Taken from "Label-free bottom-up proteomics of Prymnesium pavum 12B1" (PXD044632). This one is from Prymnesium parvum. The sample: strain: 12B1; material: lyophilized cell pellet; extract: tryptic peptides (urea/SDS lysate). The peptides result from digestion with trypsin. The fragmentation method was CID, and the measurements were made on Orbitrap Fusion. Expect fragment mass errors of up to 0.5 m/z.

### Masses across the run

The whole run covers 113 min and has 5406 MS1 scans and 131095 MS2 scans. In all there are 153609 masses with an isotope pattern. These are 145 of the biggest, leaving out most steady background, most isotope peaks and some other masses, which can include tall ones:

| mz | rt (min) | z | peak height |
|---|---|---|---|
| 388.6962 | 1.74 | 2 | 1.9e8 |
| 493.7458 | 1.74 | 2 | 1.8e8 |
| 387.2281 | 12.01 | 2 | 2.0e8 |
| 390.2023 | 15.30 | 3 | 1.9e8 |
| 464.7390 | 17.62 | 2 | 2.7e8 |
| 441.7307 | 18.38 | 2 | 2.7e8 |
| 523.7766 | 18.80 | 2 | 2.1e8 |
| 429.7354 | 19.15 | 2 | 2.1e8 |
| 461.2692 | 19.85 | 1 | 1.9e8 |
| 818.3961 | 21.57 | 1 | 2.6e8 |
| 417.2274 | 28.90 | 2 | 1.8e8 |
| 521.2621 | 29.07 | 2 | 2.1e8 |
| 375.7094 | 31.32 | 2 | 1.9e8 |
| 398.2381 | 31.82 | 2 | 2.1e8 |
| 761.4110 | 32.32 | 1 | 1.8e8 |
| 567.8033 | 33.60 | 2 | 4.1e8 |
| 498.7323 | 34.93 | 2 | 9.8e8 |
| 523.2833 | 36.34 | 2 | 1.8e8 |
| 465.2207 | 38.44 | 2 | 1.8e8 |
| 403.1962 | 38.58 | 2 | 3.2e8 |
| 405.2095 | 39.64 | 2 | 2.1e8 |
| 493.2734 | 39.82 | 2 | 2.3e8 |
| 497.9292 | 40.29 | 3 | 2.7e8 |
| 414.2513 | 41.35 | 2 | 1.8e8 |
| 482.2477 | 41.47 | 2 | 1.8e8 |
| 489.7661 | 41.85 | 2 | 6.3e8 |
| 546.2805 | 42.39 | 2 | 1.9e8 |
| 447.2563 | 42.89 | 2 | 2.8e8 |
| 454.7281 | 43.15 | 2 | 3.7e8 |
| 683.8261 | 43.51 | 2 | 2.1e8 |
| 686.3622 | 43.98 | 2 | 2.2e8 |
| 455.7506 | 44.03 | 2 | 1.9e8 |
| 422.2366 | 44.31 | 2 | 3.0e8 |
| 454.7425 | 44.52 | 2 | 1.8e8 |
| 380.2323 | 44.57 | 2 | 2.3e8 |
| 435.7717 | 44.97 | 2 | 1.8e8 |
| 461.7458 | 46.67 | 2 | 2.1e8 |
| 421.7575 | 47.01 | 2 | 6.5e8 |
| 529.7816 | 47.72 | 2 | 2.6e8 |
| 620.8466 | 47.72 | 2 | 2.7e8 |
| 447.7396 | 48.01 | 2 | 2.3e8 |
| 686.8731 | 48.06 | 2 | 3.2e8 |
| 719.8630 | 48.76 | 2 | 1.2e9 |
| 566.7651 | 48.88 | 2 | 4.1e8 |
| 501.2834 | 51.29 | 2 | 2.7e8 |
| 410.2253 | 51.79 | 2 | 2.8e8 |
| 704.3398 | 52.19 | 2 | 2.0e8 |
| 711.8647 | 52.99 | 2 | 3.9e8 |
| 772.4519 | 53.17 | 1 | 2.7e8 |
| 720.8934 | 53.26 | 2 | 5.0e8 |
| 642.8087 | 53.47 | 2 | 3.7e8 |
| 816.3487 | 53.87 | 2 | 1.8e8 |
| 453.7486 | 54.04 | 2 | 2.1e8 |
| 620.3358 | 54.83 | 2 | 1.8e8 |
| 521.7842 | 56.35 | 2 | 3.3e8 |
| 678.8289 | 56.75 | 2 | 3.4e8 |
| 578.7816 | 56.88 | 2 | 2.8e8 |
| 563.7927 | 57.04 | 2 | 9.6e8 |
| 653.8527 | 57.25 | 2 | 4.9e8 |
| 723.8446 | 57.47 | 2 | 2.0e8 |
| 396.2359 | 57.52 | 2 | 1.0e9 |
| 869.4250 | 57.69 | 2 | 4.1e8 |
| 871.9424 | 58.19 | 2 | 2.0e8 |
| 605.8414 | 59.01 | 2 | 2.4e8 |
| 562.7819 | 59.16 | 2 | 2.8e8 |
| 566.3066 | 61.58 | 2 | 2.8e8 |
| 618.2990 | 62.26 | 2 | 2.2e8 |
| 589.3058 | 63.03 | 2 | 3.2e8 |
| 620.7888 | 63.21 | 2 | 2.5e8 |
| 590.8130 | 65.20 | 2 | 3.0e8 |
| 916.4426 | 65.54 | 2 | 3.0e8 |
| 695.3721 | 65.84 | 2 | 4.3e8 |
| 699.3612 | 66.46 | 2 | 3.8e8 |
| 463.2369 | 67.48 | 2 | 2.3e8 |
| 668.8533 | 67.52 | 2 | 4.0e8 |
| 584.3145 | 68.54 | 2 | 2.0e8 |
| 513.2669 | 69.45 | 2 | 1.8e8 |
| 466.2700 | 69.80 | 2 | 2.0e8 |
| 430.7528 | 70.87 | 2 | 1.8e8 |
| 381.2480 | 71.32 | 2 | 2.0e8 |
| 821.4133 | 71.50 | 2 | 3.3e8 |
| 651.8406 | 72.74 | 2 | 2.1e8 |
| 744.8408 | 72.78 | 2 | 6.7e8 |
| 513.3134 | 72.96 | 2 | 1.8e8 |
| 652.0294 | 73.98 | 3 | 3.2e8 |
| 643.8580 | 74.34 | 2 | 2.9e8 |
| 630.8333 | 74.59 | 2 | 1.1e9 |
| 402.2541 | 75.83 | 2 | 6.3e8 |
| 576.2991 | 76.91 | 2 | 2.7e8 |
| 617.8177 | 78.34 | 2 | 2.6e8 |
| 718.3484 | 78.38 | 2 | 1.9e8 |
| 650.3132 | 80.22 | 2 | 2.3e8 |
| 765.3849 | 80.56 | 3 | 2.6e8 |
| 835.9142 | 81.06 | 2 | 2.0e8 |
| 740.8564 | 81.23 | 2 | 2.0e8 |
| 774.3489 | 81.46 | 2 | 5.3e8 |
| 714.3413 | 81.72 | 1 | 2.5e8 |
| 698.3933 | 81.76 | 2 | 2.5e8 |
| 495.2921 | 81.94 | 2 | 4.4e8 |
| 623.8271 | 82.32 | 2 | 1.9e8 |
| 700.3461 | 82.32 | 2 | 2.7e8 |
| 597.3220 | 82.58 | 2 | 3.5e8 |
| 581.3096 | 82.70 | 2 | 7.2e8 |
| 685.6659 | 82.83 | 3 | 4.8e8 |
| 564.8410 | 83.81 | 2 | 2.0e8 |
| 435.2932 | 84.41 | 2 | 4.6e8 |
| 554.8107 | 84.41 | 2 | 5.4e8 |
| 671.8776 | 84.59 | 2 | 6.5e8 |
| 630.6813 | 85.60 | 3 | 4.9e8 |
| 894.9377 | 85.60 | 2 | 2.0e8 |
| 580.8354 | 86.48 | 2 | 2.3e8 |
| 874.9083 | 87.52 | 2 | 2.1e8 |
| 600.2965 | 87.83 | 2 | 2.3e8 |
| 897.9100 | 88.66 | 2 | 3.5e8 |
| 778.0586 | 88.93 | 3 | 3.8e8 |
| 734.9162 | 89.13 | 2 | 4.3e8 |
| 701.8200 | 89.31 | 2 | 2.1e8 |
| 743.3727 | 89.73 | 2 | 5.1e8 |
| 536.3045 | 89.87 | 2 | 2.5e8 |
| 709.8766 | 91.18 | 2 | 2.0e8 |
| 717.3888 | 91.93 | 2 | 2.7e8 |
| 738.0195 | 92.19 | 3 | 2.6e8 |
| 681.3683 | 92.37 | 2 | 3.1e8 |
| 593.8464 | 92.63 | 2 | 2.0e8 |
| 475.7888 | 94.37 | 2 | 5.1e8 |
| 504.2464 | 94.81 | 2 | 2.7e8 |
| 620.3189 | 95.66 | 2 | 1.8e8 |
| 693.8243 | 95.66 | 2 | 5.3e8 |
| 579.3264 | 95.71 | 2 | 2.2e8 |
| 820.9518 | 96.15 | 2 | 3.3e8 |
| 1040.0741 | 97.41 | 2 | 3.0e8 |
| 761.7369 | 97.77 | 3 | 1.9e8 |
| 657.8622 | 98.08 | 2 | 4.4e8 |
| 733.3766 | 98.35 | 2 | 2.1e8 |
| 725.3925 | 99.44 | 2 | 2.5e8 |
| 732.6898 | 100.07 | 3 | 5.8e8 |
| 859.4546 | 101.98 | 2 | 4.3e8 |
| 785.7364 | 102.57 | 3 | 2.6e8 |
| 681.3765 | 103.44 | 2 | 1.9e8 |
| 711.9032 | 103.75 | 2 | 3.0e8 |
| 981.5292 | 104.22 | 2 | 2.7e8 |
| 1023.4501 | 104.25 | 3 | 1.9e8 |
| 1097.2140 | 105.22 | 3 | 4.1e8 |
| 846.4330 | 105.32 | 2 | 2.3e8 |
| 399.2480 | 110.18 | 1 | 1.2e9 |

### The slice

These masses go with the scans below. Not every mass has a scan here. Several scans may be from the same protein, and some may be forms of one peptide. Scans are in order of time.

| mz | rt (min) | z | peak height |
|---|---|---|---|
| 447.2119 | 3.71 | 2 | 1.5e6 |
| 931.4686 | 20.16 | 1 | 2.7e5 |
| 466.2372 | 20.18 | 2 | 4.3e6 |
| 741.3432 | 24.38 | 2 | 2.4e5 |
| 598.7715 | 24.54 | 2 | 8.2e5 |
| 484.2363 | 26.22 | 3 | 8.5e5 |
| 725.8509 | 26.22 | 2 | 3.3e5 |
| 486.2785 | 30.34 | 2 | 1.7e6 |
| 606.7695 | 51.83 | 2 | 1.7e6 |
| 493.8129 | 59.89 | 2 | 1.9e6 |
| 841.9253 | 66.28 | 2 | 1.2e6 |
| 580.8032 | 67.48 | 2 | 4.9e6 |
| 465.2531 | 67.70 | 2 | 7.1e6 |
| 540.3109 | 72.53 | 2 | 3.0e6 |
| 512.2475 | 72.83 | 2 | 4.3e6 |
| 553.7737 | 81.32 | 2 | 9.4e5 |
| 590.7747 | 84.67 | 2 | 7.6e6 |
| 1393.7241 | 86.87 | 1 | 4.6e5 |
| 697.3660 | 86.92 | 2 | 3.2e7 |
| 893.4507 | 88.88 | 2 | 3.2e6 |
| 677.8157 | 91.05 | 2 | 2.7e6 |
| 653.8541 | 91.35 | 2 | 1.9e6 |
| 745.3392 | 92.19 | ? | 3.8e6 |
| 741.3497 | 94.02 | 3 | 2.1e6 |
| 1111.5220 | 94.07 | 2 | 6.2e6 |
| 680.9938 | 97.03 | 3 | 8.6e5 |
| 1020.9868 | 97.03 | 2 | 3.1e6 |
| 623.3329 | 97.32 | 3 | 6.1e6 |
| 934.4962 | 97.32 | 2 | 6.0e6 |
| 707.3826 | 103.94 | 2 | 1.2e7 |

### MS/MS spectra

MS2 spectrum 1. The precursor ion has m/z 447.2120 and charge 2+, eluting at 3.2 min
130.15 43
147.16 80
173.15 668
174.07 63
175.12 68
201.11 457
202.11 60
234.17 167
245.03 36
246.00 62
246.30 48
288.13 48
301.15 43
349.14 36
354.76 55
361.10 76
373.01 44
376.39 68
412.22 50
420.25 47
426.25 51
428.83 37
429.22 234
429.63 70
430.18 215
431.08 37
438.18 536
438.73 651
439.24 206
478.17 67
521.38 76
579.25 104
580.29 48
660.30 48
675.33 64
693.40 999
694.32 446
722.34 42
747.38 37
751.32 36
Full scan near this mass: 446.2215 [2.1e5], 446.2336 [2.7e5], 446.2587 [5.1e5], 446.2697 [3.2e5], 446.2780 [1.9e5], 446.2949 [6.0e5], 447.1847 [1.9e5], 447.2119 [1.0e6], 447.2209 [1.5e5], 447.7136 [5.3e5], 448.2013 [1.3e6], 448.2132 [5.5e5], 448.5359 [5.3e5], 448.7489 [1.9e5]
Top candidate: SLNTEDSK
Probability: 99%
Peaks accounted for: y6 (693.40) | a2 (173.15) | p-H2O²⁺ (438.18) | b2 (201.11) | y6+i (694.32) | y2 (234.17) | y5 (579.25) | y1 (147.16) | y4 (478.17) | y6-H2O (675.33) | y5+i (580.29) | b6 (660.30) | y1-NH3 (130.15) | b7 (747.38) | y3 (349.14)

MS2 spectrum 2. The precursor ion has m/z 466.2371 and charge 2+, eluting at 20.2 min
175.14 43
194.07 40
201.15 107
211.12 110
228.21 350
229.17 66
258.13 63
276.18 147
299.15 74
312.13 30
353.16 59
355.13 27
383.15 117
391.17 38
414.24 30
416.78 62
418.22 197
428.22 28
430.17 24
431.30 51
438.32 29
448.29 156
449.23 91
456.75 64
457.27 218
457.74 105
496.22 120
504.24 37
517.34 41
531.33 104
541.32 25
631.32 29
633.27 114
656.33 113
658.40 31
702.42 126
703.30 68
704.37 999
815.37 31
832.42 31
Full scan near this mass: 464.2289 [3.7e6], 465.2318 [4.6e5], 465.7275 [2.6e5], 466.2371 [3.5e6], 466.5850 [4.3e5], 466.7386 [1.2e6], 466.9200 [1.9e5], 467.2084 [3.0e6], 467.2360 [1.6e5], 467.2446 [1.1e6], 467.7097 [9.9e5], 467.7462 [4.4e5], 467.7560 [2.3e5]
Top candidate: VQAEIDEK
Probability: 99%
Peaks accounted for: y6 (704.37) | b2 (228.21) | p-H2O²⁺ (457.27) | y2 (276.18) | y5 (633.27) | b6 (656.33) | b2-NH3 (211.12) | b3 (299.15) | y2-H2O (258.13) | y7²⁺ (416.78) | y3 (391.17) | y4 (504.24) | y7 (832.42) | y7-NH3 (815.37) | b4 (428.22) | b5 (541.32)

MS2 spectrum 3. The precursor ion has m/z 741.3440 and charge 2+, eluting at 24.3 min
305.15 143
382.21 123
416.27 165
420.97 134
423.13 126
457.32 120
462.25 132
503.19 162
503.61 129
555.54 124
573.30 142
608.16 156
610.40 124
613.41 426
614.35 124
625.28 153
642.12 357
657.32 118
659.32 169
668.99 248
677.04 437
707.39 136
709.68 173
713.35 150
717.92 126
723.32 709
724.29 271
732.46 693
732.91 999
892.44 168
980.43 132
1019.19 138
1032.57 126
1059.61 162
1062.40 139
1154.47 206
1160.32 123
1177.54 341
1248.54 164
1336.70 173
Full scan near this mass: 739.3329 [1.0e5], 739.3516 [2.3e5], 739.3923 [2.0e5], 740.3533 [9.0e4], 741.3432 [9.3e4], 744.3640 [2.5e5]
Top candidate: ERFPEGASSSEASK
Probability: 40%
Peaks accounted for: p-H2O²⁺ (732.46) | y13²⁺ (677.04) | b11 (1177.54) | b5 (659.32) | b3-NH3 or y4-H2O (416.27) | b12 (1248.54) | y5-H2O (503.19) | y6 (608.16) | y3 (305.15)

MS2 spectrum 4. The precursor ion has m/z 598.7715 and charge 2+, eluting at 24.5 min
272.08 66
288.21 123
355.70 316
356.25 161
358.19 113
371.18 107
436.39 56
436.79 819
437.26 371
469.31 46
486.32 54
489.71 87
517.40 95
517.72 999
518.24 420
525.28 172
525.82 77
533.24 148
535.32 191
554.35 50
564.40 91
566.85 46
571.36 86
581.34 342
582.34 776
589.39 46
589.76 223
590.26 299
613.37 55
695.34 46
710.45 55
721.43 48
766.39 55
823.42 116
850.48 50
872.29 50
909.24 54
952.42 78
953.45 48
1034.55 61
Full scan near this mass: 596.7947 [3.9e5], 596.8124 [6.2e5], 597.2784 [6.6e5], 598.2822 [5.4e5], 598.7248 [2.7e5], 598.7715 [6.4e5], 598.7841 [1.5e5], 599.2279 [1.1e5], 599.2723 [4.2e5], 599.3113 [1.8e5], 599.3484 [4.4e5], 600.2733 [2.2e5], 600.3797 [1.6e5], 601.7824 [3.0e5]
Top candidate: FPEGASSSEASK
Probability: 90%
Peaks accounted for: p-H2O²⁺ (589.76) | y11²⁺ (525.28) | b3-H2O (356.25) | y3-NH3 (288.21) | y9 (823.42) | b6-H2O (571.36) | y10 (952.42) | y8 (766.39) | y10+i (953.45) | b6 (589.39) | y7 (695.34)

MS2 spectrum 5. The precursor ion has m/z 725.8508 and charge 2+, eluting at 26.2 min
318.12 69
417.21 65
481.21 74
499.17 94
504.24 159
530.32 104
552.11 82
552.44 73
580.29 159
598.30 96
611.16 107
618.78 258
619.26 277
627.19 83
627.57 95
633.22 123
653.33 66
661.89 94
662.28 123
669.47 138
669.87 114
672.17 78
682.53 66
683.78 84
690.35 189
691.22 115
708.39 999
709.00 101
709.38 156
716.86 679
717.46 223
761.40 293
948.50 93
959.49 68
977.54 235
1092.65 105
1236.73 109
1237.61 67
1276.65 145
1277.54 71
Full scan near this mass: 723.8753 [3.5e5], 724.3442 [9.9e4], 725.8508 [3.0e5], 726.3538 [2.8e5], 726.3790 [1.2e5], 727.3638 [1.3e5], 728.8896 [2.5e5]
Top candidate: LTGSDTDKETLDR
Probability: 99%
Peaks accounted for: p-H2O²⁺ (716.86) | y6 (761.40) | y11²⁺ (618.78) | y8 (977.54) | b7 (690.35) | y4 (504.24) | b12 (1276.65) | y12²⁺ (669.47) | y5 (633.22) | y11 (1236.73) | y9 (1092.65) | b7-H2O (672.17) | b12+i (1277.54) | y8-H2O (959.49) | y11+i (1237.61)

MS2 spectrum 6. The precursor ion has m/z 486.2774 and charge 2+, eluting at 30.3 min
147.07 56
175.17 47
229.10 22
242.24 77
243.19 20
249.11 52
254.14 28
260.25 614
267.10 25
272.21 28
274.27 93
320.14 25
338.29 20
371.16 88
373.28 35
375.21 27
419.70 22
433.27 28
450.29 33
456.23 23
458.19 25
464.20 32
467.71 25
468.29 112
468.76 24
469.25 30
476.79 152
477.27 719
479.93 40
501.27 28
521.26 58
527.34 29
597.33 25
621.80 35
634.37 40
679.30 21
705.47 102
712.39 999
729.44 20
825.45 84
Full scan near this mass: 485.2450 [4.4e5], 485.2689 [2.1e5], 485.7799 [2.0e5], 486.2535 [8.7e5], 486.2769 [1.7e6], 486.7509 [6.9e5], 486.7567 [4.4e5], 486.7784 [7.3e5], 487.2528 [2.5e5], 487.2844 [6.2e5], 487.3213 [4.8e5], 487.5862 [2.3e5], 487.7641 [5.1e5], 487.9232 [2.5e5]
Top candidate: RPTIEDIK
Probability: 99%
Peaks accounted for: b6 (712.39) | p-H2O²⁺ (477.27) | y2 (260.25) | b4 (468.29) | b7 (825.45) | y2-H2O (242.24) | y1 (147.07) | b4-H2O (450.29) | b2 (254.14) | y3 (375.21) | b5 (597.33) | b3-NH3 (338.29)

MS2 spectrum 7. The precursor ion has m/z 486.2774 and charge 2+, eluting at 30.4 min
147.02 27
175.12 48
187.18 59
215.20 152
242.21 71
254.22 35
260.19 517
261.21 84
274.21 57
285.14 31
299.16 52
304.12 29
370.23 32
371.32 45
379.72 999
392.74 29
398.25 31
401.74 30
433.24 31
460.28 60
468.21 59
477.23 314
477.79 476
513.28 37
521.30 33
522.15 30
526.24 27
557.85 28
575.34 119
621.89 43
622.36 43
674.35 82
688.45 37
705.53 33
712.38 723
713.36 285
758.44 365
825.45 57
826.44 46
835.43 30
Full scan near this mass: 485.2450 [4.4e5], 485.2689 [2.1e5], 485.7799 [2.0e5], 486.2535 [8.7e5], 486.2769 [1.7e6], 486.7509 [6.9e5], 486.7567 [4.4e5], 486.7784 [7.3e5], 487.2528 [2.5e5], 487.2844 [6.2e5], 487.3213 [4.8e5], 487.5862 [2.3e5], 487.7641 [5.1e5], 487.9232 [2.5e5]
Same precursor as scan 6 and at about the same time. Shared peaks include scan 6's b2, b4, b6, b7, y1 and y2.
Top candidate: RPTIEDIK
Probability: 98%
Peaks accounted for: b6 (712.38) | y2 (260.19) | p-H2O²⁺ (477.23) | b6+i (713.36) | y2-H2O (242.21) | b4 (468.21) | b7 (825.45) | b2 (254.22) | y1 (147.02)

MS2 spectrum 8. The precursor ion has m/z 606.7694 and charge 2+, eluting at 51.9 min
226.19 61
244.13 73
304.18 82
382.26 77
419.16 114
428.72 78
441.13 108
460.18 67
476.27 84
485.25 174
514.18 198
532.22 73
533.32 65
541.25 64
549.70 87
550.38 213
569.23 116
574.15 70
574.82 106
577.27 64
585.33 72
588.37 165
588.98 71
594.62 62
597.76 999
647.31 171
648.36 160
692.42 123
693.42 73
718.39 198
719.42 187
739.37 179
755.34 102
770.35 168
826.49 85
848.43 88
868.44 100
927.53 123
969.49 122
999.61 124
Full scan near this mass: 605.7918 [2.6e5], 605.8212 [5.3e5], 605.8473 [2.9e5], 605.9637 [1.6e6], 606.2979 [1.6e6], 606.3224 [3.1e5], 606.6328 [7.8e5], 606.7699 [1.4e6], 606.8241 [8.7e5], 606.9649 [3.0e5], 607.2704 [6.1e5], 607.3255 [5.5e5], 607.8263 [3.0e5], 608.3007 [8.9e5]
Top candidate: GWTEGLQM(+15.99)M(+15.99)K
Probability: 99%
Peaks accounted for: p-H2O²⁺ (597.76) | y6 (739.37) | y8²⁺ (485.25) | y8 (969.49) | y4 (569.23) | y3 (441.13) | b7-NH3 (755.34) | y7 (868.44) | y8-H2O²⁺ (476.27) | b2 (244.13) | b2-H2O (226.19)

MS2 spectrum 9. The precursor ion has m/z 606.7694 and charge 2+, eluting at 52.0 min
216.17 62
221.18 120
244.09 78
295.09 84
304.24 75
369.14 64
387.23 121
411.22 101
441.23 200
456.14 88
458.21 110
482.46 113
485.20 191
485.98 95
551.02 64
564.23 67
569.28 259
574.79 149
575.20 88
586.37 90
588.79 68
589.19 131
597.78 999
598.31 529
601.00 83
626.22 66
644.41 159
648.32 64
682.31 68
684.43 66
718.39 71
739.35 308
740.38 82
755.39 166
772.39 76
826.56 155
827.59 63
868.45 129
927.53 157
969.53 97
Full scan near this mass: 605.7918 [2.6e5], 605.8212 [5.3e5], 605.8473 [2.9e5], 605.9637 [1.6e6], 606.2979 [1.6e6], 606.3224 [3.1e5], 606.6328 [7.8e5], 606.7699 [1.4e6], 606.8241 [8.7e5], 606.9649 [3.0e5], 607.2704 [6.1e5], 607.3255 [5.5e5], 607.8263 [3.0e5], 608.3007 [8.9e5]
Same precursor as scan 8 and at about the same time. The peaks in common include that scan's b2, y3, y4, y6, y7, y8 and y8²⁺.
Top candidate: GWTEGLQM(+15.99)M(+15.99)K
Probability: 99%
Peaks accounted for: p-H2O²⁺ (597.78) | y6 (739.35) | y4 (569.28) | y3 (441.23) | y8²⁺ (485.20) | b7-NH3 (755.39) | b6 (644.41) | y7 (868.45) | y8 (969.53) | b4-H2O (456.14) | y6+i (740.38) | b2 (244.09) | b7 (772.39) | y5 (682.31) | b6-H2O (626.22) | a2 (216.17)

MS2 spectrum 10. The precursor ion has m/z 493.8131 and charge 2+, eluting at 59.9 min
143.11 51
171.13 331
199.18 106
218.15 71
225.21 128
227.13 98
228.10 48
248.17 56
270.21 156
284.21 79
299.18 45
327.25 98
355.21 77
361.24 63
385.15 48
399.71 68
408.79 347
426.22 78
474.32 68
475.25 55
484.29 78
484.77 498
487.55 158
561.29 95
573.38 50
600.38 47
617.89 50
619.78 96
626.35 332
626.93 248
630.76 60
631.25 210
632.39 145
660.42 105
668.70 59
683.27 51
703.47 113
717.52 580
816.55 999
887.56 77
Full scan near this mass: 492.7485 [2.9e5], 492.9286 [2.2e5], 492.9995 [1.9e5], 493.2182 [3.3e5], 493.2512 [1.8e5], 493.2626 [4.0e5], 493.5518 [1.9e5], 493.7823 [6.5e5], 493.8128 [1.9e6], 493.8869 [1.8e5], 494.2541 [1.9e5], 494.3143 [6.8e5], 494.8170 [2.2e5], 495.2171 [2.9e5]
Top candidate: VAVGSVIITK
Probability: 99%
Peaks accounted for: y8 (816.55) | y7 (717.52) | p-H2O²⁺ (484.77) | y8²⁺ (408.79) | b7 (626.35) | b2 (171.13) | b3 (270.21) | y6 (660.42) | b4 (327.25) | y9 (887.56) | y4 (474.32) | y3 (361.24) | y2 (248.17) | a2 (143.11) | y5 (573.38) | a4 (299.18)

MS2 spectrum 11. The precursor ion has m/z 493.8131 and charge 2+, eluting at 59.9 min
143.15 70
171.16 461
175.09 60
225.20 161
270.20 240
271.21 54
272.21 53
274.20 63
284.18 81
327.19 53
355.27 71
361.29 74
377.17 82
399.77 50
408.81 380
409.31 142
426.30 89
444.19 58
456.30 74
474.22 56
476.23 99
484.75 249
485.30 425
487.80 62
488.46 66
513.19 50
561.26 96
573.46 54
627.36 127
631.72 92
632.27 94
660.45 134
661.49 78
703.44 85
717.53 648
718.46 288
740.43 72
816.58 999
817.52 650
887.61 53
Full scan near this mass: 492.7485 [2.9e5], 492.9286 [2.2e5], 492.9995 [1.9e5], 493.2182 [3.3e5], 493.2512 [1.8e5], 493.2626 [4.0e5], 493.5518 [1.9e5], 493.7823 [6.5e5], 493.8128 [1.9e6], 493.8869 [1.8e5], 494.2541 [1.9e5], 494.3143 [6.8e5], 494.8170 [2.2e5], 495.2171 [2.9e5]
The same precursor as scan 10 and at about the same time. The peaks in common include that scan's y3, y4, y5, y6, y7, y8, y8²⁺ and y9.
Top candidate: VAVGSVIITK
Probability: 99%
Peaks accounted for: y8 (816.58) | y8+i (817.52) | y7 (717.53) | b2 (171.16) | y8²⁺ (408.81) | y7+i (718.46) | p-H2O²⁺ (484.75) | b3 (270.20) | y6 (660.45) | y3 (361.29) | y4-H2O (456.30) | a2 (143.15) | y4 (474.22) | y5 (573.46) | b4 (327.19) | y9 (887.61) | b6 (513.19) | y8-H2O²⁺ (399.77)

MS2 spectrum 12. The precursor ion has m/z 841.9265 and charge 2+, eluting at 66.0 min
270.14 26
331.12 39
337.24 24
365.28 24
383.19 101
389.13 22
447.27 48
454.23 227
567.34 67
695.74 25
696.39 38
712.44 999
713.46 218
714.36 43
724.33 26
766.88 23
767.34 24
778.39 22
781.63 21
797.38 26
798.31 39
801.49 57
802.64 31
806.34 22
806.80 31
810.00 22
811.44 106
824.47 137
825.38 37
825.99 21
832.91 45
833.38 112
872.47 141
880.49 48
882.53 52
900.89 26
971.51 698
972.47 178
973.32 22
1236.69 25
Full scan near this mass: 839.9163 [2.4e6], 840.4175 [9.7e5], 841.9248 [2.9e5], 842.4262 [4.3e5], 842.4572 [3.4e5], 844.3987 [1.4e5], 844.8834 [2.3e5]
Top candidate: VLC(+57.02)EGLEAVPPASANR
Probability: 90%
Peaks accounted for: y7 (712.44) | b9 (971.51) | y7+i (713.46) | b9+i (972.47) | b8 (872.47) | y8 (811.44) | b7 (801.49) | y9 (882.53) | y4 (447.27) | b7+i (802.64) | b12 (1236.69)

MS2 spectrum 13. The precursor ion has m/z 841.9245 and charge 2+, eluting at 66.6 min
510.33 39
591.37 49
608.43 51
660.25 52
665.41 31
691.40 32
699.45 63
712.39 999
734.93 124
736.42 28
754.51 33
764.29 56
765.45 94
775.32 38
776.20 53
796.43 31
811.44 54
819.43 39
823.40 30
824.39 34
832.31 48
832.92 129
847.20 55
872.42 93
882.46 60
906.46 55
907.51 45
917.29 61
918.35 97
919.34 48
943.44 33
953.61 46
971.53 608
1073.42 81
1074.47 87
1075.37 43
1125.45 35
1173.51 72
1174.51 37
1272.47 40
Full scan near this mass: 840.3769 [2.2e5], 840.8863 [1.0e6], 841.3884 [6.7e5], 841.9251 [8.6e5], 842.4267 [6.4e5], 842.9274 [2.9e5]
Same precursor as scan 12. The peaks in common include scan 12's b8, b9, y7, y8 and y9.
Top candidate: VLC(+57.02)EGLEAVPPASANR
Probability: 90%
Peaks accounted for: y7 (712.39) | b9 (971.53) | p-H2O²⁺ (832.92) | b8 (872.42) | y9 (882.46) | y8 (811.44) | y12²⁺ (591.37) | b9-H2O (953.61)

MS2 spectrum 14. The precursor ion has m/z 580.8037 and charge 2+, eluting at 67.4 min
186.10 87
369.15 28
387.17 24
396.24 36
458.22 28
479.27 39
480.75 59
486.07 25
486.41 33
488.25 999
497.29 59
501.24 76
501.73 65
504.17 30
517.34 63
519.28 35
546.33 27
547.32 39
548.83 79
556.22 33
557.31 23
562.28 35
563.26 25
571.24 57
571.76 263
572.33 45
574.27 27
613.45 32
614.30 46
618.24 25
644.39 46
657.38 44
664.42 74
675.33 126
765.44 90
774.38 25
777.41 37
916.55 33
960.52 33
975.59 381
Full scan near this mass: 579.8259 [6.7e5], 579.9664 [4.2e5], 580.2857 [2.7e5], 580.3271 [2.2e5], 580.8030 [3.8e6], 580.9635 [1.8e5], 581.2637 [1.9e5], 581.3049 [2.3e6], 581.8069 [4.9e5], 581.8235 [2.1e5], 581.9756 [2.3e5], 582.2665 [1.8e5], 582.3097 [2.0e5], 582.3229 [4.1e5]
Top candidate: GQPLTFGDVAR
Probability: 90%
Peaks accounted for: y9²⁺ (488.25) | y9 (975.59) | p-H2O²⁺ (571.76) | y7 (765.44) | b2 (186.10) | y6 (664.42) | y5 (517.34) | b5 (497.29) | b6 (644.39) | b5-H2O (479.27) | b4 (396.24)

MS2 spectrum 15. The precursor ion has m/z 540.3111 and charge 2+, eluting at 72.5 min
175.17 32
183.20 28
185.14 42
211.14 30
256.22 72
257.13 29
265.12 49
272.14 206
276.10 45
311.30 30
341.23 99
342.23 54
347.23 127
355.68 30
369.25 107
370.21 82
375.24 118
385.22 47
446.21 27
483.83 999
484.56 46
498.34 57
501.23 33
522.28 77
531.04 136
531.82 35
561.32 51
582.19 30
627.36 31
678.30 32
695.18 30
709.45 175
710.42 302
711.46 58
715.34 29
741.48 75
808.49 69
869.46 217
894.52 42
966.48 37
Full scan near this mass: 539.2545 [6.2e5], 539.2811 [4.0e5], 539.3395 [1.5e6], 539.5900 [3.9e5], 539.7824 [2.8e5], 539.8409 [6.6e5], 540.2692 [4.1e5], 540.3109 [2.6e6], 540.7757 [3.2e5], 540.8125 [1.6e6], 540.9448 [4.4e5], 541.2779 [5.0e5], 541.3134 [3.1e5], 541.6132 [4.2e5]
Top candidate: IPGANELIPR
Probability: 99%
Peaks accounted for: y9²⁺ (483.83) | y8 (869.46) | y2 (272.14) | p-H2O²⁺ (531.04) | y6 (741.48) | b8 (808.49) | y4 (498.34) | y3 (385.22) | y9 (966.48) | y1 (175.17) | b7-NH3 (678.30) | y5 (627.36) | b2 (211.14) | b6 (582.19) | a4 (311.30) | a2 (183.20)

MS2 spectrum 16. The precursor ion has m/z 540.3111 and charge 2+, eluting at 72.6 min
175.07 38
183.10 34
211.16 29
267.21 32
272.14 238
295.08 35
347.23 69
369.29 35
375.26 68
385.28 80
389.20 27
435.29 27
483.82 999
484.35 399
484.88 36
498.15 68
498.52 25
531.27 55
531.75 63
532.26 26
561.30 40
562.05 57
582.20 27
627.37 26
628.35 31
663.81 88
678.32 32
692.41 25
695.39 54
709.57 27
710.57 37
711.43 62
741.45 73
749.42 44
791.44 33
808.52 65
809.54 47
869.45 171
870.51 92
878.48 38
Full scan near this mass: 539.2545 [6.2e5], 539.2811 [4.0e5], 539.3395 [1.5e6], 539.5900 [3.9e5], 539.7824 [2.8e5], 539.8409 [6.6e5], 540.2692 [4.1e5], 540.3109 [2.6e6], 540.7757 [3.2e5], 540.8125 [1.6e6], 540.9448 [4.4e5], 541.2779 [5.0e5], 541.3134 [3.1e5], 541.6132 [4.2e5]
The same precursor as scan 15 and at about the same time. Shared peaks include that scan's b8, y1, y2, y3, y5, y6, y8 and y9²⁺.
Top candidate: IPGANELIPR
Probability: 99%
Peaks accounted for: y9²⁺ (483.82) | y2 (272.14) | y8 (869.45) | y8+i (870.51) | y3 (385.28) | y6 (741.45) | b8 (808.52) | p-H2O²⁺ (531.27) | b7 (695.39) | y1 (175.07) | a2 (183.10) | b8-NH3 (791.44) | b7-NH3 (678.32) | b2 (211.16) | b6 (582.20) | y5 (627.37)

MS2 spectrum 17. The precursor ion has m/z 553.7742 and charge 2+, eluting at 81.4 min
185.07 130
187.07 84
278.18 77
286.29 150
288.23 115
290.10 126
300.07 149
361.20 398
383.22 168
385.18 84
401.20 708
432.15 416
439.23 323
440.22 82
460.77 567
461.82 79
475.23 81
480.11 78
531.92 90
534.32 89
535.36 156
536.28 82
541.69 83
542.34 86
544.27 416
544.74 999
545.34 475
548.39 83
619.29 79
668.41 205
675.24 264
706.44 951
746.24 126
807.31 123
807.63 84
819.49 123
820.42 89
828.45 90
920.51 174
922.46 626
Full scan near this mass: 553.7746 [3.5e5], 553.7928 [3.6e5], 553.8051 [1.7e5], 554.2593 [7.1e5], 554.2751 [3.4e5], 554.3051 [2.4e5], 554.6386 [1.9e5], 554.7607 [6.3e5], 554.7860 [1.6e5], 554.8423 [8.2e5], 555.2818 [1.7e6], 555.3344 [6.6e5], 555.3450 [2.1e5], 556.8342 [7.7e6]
Top candidate: AIDDFLAADR
Probability: 99%
Peaks accounted for: p-H2O²⁺ (544.74) | y8 (922.46) | y4 (432.15) | y3 (361.20) | b6 (675.24) | b3 (300.07) | b2 (185.07) | b7 (746.24) | y2 (290.10) | y7 (807.31)

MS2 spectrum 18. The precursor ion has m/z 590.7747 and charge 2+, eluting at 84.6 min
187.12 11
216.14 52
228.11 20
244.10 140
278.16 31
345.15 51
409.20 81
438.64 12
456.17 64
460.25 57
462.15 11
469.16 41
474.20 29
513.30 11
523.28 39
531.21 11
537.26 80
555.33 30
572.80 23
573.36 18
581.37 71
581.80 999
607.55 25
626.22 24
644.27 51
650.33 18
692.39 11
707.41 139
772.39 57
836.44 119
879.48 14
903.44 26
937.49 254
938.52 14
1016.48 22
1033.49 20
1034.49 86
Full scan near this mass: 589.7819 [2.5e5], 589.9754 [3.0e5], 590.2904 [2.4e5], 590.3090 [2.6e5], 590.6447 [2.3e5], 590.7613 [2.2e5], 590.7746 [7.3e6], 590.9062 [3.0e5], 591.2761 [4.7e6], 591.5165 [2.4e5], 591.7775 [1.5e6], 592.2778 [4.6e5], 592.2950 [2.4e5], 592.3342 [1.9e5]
Against scan 8, this peptide measures about 31.99 Da lighter. The peaks in common include scan 8's b2. Shifted by that mass: scan 8's y3 to 409.20, y4 to 537.26, y6 to 707.41, y7 to 836.44, y8 to 937.49.
Top candidate: GWTEGLQMMK
Probability: 99%
Peaks accounted for: p-H2O²⁺ (581.80) | y8 (937.49) | b2 (244.10) | y6 (707.41) | y7 (836.44) | b9 (1034.49) | y3 (409.20) | y4 (537.26) | b4-H2O (456.17) | y8-H2O²⁺ (460.25) | b7 (772.39) | a2 (216.14) | b6 (644.27) | b3 (345.15) | y8²⁺ (469.16) | y2 (278.16) | b4 (474.20) | b8 (903.44) | b6-H2O (626.22) | b9-H2O (1016.48) | y8+i (938.52) | b5 (531.21)

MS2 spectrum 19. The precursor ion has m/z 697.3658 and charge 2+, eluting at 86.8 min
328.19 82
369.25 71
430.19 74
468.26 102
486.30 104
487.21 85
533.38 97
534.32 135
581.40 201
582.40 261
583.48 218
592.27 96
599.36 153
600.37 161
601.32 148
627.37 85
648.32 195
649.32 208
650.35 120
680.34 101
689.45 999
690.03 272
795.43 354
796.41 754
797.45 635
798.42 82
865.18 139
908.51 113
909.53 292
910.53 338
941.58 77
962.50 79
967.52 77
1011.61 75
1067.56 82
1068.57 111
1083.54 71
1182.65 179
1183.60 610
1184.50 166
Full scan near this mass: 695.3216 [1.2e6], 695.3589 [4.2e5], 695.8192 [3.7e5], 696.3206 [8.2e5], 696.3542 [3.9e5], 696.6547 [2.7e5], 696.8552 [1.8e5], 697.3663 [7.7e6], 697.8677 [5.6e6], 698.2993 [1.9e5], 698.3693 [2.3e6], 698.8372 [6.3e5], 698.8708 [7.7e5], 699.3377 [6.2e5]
Top candidate: LVDGTIFDSSIAR
Probability: 90%
Peaks accounted for: y7 (795.43) | b6-H2O (581.40) | y6 (648.32) | b6 (599.36) | y8 (908.51) | b5 (486.30) | b5-H2O (468.26) | y5 (533.38) | b3 (328.19)

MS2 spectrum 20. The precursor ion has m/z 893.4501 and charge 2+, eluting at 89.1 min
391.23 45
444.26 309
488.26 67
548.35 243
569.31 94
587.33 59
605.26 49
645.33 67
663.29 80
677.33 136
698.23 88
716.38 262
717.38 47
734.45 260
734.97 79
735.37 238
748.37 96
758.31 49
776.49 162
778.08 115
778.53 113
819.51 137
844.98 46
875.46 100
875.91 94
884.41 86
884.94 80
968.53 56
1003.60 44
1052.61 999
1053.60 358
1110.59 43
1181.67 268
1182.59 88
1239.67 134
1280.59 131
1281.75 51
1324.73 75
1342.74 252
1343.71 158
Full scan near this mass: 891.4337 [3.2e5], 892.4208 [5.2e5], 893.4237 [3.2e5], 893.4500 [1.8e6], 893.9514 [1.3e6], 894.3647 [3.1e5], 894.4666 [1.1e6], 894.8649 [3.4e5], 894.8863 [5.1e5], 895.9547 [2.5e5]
Top candidate: STVAFVEPPLDSVPGDR
Probability: 90%
Peaks accounted for: y10 (1052.61) | y10+i (1053.60) | y4 (444.26) | y11 (1181.67) | b7-H2O (716.38) | b7 (734.45) | b13 (1342.74) | b13+i (1343.71) | y12 (1280.59) | y11+i (1182.59) | p-H2O²⁺ (884.41) | b13-H2O (1324.73) | b5-H2O (488.26) | b6-H2O (587.33) | y12+i (1281.75) | b6 (605.26)

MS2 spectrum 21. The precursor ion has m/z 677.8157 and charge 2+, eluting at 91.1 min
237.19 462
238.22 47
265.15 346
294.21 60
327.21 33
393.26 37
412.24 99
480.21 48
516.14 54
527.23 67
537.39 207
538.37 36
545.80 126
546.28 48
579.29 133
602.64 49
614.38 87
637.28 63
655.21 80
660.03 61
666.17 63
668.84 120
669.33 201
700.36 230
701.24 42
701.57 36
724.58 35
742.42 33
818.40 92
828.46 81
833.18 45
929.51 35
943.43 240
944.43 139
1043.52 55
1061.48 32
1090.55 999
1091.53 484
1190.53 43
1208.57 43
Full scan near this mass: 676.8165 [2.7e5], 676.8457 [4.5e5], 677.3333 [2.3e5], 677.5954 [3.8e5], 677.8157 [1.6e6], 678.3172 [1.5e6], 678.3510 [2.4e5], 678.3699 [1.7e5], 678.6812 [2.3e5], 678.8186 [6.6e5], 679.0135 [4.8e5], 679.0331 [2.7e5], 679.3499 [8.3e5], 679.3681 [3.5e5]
Top candidate: TYFDQYGSVFK
Probability: 99%
Peaks accounted for: y9 (1090.55) | y9+i (1091.53) | a2 (237.19) | b2 (265.15) | y8 (943.43) | y6 (700.36) | y5 (537.39) | y9²⁺ (545.80) | p-H2O²⁺ (668.84) | b3 (412.24) | b6 (818.40) | y7 (828.46) | b5 (655.21) | b4 (527.23) | b5-H2O (637.28) | y2 (294.21) | b9-H2O (1043.52) | y4 (480.21) | b10-H2O (1190.53) | b10 (1208.57) | y6+i (701.24) | y3 (393.26) | y5+i (538.37) | b9 (1061.48)

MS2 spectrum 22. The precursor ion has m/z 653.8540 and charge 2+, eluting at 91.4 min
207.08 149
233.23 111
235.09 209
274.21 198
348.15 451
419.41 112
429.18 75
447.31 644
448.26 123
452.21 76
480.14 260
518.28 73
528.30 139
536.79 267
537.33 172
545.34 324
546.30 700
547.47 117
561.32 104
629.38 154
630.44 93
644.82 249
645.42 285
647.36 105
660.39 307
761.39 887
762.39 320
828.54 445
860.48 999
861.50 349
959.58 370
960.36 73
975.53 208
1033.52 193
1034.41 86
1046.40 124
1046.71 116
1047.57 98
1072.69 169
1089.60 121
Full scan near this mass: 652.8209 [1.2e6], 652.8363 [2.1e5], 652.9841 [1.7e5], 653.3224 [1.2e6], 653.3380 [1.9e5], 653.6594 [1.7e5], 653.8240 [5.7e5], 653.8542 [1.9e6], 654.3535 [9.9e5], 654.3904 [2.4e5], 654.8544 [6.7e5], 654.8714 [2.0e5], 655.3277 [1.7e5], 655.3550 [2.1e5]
Top candidate: SFLVVTDPMVAK
Probability: 99%
Peaks accounted for: y8 (860.48) | y7 (761.39) | b5 (546.30) | b4 (447.31) | b3 (348.15) | y9 (959.58) | y8+i (861.50) | y5 (545.34) | y6 (660.39) | y10²⁺ (536.79) | p-H2O²⁺ (644.82) | b2 (235.09) | y10 (1072.69) | b6-H2O (629.38) | a2 (207.08) | b5-H2O or y5-NH3 (528.30) | y4 (448.26) | b10 (1089.60) | b5+i (547.47) | b6 (647.36) | b4-H2O (429.18) | a5 (518.28)

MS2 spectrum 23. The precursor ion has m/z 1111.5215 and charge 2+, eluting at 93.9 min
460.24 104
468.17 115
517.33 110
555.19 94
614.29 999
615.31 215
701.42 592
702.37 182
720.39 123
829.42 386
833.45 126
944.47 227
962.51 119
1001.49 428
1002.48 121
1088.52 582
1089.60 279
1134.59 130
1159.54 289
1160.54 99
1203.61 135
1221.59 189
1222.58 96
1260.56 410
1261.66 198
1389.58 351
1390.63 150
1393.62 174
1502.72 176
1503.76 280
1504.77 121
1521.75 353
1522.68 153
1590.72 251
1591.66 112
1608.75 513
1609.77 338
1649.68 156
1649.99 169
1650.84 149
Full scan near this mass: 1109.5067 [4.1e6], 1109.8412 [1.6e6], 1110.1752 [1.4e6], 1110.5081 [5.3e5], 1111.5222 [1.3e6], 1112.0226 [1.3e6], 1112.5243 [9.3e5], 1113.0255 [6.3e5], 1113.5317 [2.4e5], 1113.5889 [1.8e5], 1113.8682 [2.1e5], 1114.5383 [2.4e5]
Top candidate: TDSGLVFLETASGDGASPGPTDK
Probability: 99%
Peaks accounted for: y6 (614.29) | y7 (701.42) | y12 (1088.52) | b17 (1608.75) | y11 (1001.49) | y14 (1260.56) | y9 (829.42) | b16 (1521.75) | y15 (1389.58) | b17+i (1609.77) | y13 (1159.54) | b16-H2O (1503.76) | y12+i (1089.60) | b17-H2O (1590.72) | y10 or b9-H2O (944.47) | y6+i (615.31) | y14+i (1261.66) | b12 (1221.59) | y16 (1502.72) | b14 (1393.62) | y17 (1649.68) | b16+i (1522.68) | y15+i (1390.63) | b12-H2O (1203.61) | b11 (1134.59) | b8 (833.45) | b7 (720.39) | b16-H2O+i (1504.77) | y11+i (1002.48) | b9 (962.51) | b17-H2O+i (1591.66) | y5 (517.33) | y4 (460.24) | y13+i (1160.54) | b12+i (1222.58) | b6-H2O (555.19)

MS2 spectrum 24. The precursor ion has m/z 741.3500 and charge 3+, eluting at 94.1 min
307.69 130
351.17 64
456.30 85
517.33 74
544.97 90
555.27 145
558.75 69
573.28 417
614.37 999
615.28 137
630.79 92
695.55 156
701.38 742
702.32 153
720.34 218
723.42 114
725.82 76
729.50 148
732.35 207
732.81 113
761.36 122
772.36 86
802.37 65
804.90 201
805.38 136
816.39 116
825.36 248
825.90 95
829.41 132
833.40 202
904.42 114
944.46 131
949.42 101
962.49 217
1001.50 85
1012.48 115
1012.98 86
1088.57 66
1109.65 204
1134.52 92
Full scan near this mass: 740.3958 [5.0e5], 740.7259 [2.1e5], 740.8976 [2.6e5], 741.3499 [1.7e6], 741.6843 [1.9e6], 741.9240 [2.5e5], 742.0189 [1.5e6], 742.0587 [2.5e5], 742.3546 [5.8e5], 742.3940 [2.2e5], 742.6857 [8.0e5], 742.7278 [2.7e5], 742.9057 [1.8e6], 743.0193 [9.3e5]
Same neutral mass as scan 23, at another charge and at about the same time. Shared peaks include scan 23's b9, b11, y5, y6, y7, y9, y11 and y12.
Top candidate: TDSGLVFLETASGDGASPGPTDK
Probability: 99%
Peaks accounted for: y6 (614.37) | y7 (701.38) | b6 (573.28) | y17²⁺ (825.36) | b7 (720.34) | b9 (962.49) | b8 (833.40) | b17²⁺ (804.90) | y15²⁺ (695.55) | b6-H2O (555.27) | y6+i (615.28) | y9 (829.41) | y10 (944.46) | y6²⁺ (307.69) | b16²⁺ (761.36) | y17-H2O²⁺ or b8-NH3 (816.39) | b11 (1134.52) | y14²⁺ or b13-H2O²⁺ (630.79) | y12²⁺ (544.97) | y8 (772.36) | b5-H2O (456.30) | y11 (1001.50) | b15²⁺ (725.82) | y5 (517.33) | b11-H2O²⁺ (558.75) | y12 (1088.57) | y7²⁺ (351.17)

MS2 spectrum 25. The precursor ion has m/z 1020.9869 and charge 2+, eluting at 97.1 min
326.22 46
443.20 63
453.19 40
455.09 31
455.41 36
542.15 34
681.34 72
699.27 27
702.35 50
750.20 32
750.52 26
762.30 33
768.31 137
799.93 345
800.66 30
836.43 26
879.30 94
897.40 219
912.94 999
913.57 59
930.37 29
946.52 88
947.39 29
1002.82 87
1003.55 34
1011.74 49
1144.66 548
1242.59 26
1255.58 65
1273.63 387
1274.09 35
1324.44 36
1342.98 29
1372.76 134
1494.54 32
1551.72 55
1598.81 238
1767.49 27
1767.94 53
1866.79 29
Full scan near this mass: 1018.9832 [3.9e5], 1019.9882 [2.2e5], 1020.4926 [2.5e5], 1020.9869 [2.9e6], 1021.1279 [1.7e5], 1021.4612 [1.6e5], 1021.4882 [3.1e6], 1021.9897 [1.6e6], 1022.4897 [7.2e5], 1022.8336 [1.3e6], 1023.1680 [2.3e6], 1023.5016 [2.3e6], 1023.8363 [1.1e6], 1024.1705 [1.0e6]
Top candidate: SEPEPEVEPTPFAELDVR
Probability: 99%
Peaks accounted for: y16²⁺ (912.94) | y10 (1144.66) | y11 (1273.63) | y14²⁺ (799.93) | y14 (1598.81) | b8 (897.40) | b7 (768.31) | y12 (1372.76) | b8-H2O (879.30) | y8 (946.52) | y11-H2O (1255.58) | b4 (443.20) | b16 (1767.94) | y6 (702.35) | b7-H2O (750.20) | y8+i (947.39) | b17 (1866.79)

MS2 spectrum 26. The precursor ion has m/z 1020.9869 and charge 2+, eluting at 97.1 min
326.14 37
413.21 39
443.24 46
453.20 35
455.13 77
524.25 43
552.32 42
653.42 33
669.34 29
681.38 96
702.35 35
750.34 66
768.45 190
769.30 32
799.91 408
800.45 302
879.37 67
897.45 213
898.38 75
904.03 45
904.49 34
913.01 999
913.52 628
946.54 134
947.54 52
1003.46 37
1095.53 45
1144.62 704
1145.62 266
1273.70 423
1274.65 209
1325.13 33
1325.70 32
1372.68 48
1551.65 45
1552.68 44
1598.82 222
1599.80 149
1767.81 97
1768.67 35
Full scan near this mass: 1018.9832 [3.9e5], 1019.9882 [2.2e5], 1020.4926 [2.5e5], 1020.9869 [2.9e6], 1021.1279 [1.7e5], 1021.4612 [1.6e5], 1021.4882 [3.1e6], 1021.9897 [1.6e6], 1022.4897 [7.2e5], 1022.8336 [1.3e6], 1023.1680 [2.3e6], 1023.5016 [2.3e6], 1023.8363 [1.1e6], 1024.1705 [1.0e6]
Same precursor as scan 25 and at about the same time. Recurring here: scan 25's y6, y8, y10, y11, y12, y14, y14²⁺ and y16²⁺.
Top candidate: SEPEPEVEPTPFAELDVR
Probability: 99%
Peaks accounted for: y16²⁺ (913.01) | y10 (1144.62) | y11 (1273.70) | y14²⁺ (799.91) | y10+i (1145.62) | y14 (1598.82) | b8 (897.45) | y11+i (1274.65) | b7 (768.45) | y14+i (1599.80) | y8 (946.54) | b16 (1767.81) | b8+i (898.38) | b8-H2O (879.37) | b7-H2O (750.34) | y8+i (947.54) | y12 (1372.68) | b4 (443.24) | y16-H2O²⁺ (904.03) | b10 (1095.53) | y9²⁺ (524.25) | b16+i (1768.67) | y6 (702.35) | b7+i (769.30) | b6 (669.34)

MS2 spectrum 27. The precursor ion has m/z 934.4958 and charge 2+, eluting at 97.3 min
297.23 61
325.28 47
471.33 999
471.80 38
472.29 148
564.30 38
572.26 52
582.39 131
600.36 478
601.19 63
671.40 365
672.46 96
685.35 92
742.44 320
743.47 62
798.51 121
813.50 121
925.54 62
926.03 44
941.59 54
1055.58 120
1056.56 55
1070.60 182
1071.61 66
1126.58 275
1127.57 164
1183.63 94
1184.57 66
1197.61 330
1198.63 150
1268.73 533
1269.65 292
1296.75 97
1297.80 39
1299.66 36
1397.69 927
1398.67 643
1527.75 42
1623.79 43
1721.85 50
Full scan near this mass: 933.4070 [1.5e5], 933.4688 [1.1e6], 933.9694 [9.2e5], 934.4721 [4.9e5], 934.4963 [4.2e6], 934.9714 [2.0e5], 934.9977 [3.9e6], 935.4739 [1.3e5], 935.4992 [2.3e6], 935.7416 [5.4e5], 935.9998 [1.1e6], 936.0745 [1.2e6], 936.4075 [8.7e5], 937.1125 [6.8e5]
Top candidate: AAAAGMVLLEQAAAEPGAVK
Probability: 99%
Peaks accounted for: y5 (471.33) | b15 (1397.69) | b15+i (1398.67) | b14 (1268.73) | y6 (600.36) | y7 (671.40) | b13 (1197.61) | y8 (742.44) | b14+i (1269.65) | b12 (1126.58) | y11 (1070.60) | b12+i (1127.57) | b13+i (1198.63) | y6-H2O (582.39) | y9 (813.50) | b9 (798.51) | b11 (1055.58) | y13 (1296.75) | y7+i (672.46) | y12 (1183.63) | b8 (685.35) | y11+i (1071.61) | y12+i (1184.57) | y6+i (601.19) | p-H2O²⁺ (925.54) | y8+i (743.47) | b11+i (1056.56) | y10 (941.59) | b7 (572.26) | b19 (1721.85) | y13+i (1297.80)

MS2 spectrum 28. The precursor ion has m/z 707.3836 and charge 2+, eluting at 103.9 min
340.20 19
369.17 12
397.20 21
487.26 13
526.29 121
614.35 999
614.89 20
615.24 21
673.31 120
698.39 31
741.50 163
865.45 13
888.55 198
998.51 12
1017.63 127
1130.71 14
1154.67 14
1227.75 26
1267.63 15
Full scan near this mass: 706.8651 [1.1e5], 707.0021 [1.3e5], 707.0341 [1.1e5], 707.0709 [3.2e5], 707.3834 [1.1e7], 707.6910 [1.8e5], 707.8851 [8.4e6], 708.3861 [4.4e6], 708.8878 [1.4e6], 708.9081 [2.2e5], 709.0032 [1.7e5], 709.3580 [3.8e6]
Top candidate: GEPIEFPLDGVIK
Probability: 99%
Peaks accounted for: y11²⁺ (614.35) | y8 (888.55) | y7 (741.50) | y9 (1017.63) | b5 (526.29) | b6 (673.31) | p-H2O²⁺ (698.39) | y11 (1227.75) | b4 (397.20) | b12 (1267.63) | y10 (1130.71) | b11 (1154.67) | b8-H2O (865.45) | b9 (998.51)

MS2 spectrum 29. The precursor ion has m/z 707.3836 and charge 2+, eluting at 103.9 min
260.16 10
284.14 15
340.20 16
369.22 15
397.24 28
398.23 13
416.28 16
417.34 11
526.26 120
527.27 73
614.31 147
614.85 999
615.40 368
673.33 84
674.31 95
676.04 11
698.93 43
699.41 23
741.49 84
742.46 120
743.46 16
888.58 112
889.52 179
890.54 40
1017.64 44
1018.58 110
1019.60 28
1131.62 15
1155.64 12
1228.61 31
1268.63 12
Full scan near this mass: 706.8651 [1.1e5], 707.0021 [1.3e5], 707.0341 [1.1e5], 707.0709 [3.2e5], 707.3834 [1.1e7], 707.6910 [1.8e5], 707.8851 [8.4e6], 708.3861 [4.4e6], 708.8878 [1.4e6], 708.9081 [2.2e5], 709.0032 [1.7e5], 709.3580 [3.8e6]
The same precursor as scan 28 and at about the same time. Shared peaks include that scan's b4, b5, b6, y7, y8 and y9.
Top candidate: GEPIEFPLDGVIK
Probability: 99%
Peaks accounted for: y11²⁺ (614.85) | b5 (526.26) | a7 (742.46) | y8 (888.58) | y7 (741.49) | b6 (673.33) | y9 (1017.64) | b4 (397.24) | y4 (416.28) | b3 (284.14) | y2 (260.16)

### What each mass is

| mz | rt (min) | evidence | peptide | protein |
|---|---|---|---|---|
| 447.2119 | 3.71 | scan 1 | SLNTEDSK | peptidylprolyl isomerase (A0AB34JPW5) |
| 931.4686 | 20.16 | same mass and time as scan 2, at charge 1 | VQAEIDEK | Uncharacterized protein (A0AB34IP03) |
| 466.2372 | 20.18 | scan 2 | VQAEIDEK | Uncharacterized protein (A0AB34IP03) |
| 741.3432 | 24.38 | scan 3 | ERFPEGASSSEASK (only a guess) | Uncharacterized protein (A0AB34IP03), if the peptide is right |
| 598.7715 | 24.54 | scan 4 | FPEGASSSEASK | Uncharacterized protein (A0AB34IP03) |
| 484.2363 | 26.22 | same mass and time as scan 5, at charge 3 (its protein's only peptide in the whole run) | LTGSDTDKETLDR | Non-structural maintenance of chromosomes element 1 homolog (A0AB34J281) (rests on one peptide) |
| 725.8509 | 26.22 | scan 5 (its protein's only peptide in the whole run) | LTGSDTDKETLDR | Non-structural maintenance of chromosomes element 1 homolog (A0AB34J281) (rests on one peptide) |
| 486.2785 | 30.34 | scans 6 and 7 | RPTIEDIK | Uncharacterized protein (A0AB34IP03) |
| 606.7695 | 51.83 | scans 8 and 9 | GWTEGLQM(+15.99)M(+15.99)K | peptidylprolyl isomerase (A0AB34JPW5) |
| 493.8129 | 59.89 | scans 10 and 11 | VAVGSVIITK | Signal recognition particle 54 kDa protein (A0AB34JYV0) |
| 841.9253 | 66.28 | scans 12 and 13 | VLC(+57.02)EGLEAVPPASANR | tRNA-binding domain-containing protein (A0AB34ILP3) |
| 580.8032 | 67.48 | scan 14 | GQPLTFGDVAR | Uncharacterized protein (A0AB34IP03) |
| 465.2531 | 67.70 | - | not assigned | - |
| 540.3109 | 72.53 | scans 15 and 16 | IPGANELIPR | Uncharacterized protein (A0AB34IP03) |
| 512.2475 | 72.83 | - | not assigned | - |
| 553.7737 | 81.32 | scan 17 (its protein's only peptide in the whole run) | AIDDFLAADR | Nucleolar complex protein 2 homolog (A0AB34K2U2) (rests on one peptide) |
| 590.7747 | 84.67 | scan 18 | GWTEGLQMMK | peptidylprolyl isomerase (A0AB34JPW5) |
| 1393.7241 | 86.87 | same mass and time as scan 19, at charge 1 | LVDGTIFDSSIAR | peptidylprolyl isomerase (A0AB34JPW5) |
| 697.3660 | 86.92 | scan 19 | LVDGTIFDSSIAR | peptidylprolyl isomerase (A0AB34JPW5) |
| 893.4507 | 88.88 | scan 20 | STVAFVEPPLDSVPGDR | tRNA-binding domain-containing protein (A0AB34ILP3) |
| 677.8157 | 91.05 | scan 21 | TYFDQYGSVFK | Uncharacterized protein (A0AB34IP03) |
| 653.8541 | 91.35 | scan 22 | SFLVVTDPMVAK | Uncharacterized protein (A0AB34IP03) |
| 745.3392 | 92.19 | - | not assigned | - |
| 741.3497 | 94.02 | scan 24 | TDSGLVFLETASGDGASPGPTDK | peptidylprolyl isomerase (A0AB34JPW5) |
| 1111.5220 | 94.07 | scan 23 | TDSGLVFLETASGDGASPGPTDK | peptidylprolyl isomerase (A0AB34JPW5) |
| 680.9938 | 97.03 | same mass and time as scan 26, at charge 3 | SEPEPEVEPTPFAELDVR | tRNA-binding domain-containing protein (A0AB34ILP3) |
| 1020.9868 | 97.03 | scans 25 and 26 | SEPEPEVEPTPFAELDVR | tRNA-binding domain-containing protein (A0AB34ILP3) |
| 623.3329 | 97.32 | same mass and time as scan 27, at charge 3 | AAAAGMVLLEQAAAEPGAVK | peptidylprolyl isomerase (A0AB34JPW5) |
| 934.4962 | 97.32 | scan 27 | AAAAGMVLLEQAAAEPGAVK | peptidylprolyl isomerase (A0AB34JPW5) |
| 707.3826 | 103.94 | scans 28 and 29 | GEPIEFPLDGVIK | peptidylprolyl isomerase (A0AB34JPW5) |

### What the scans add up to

- Scans 1, 8, 9, 18, 19, 23, 24, 27, 28 and 29: 6 peptides of peptidylprolyl isomerase (AB1Y20_018434, A0AB34JPW5). These scans cover residues 42-49, 115-157 and 166-201 of its 240 residues.
- Scans 2, 4, 6, 7, 14, 15, 16, 21 and 22: 7 peptides of Uncharacterized protein (AB1Y20_012278, A0AB34IP03). These scans cover residues 112-122, 162-172, 179-190, 325-334, 434-441, 446-453 and 644-655 of its 660 residues. Scan 3 may belong here too.
- Scans 12, 13, 20, 25 and 26: 3 peptides of tRNA-binding domain-containing protein (AB1Y20_011108, A0AB34ILP3). These scans cover residues 50-67 and 146-178 of its 224 residues.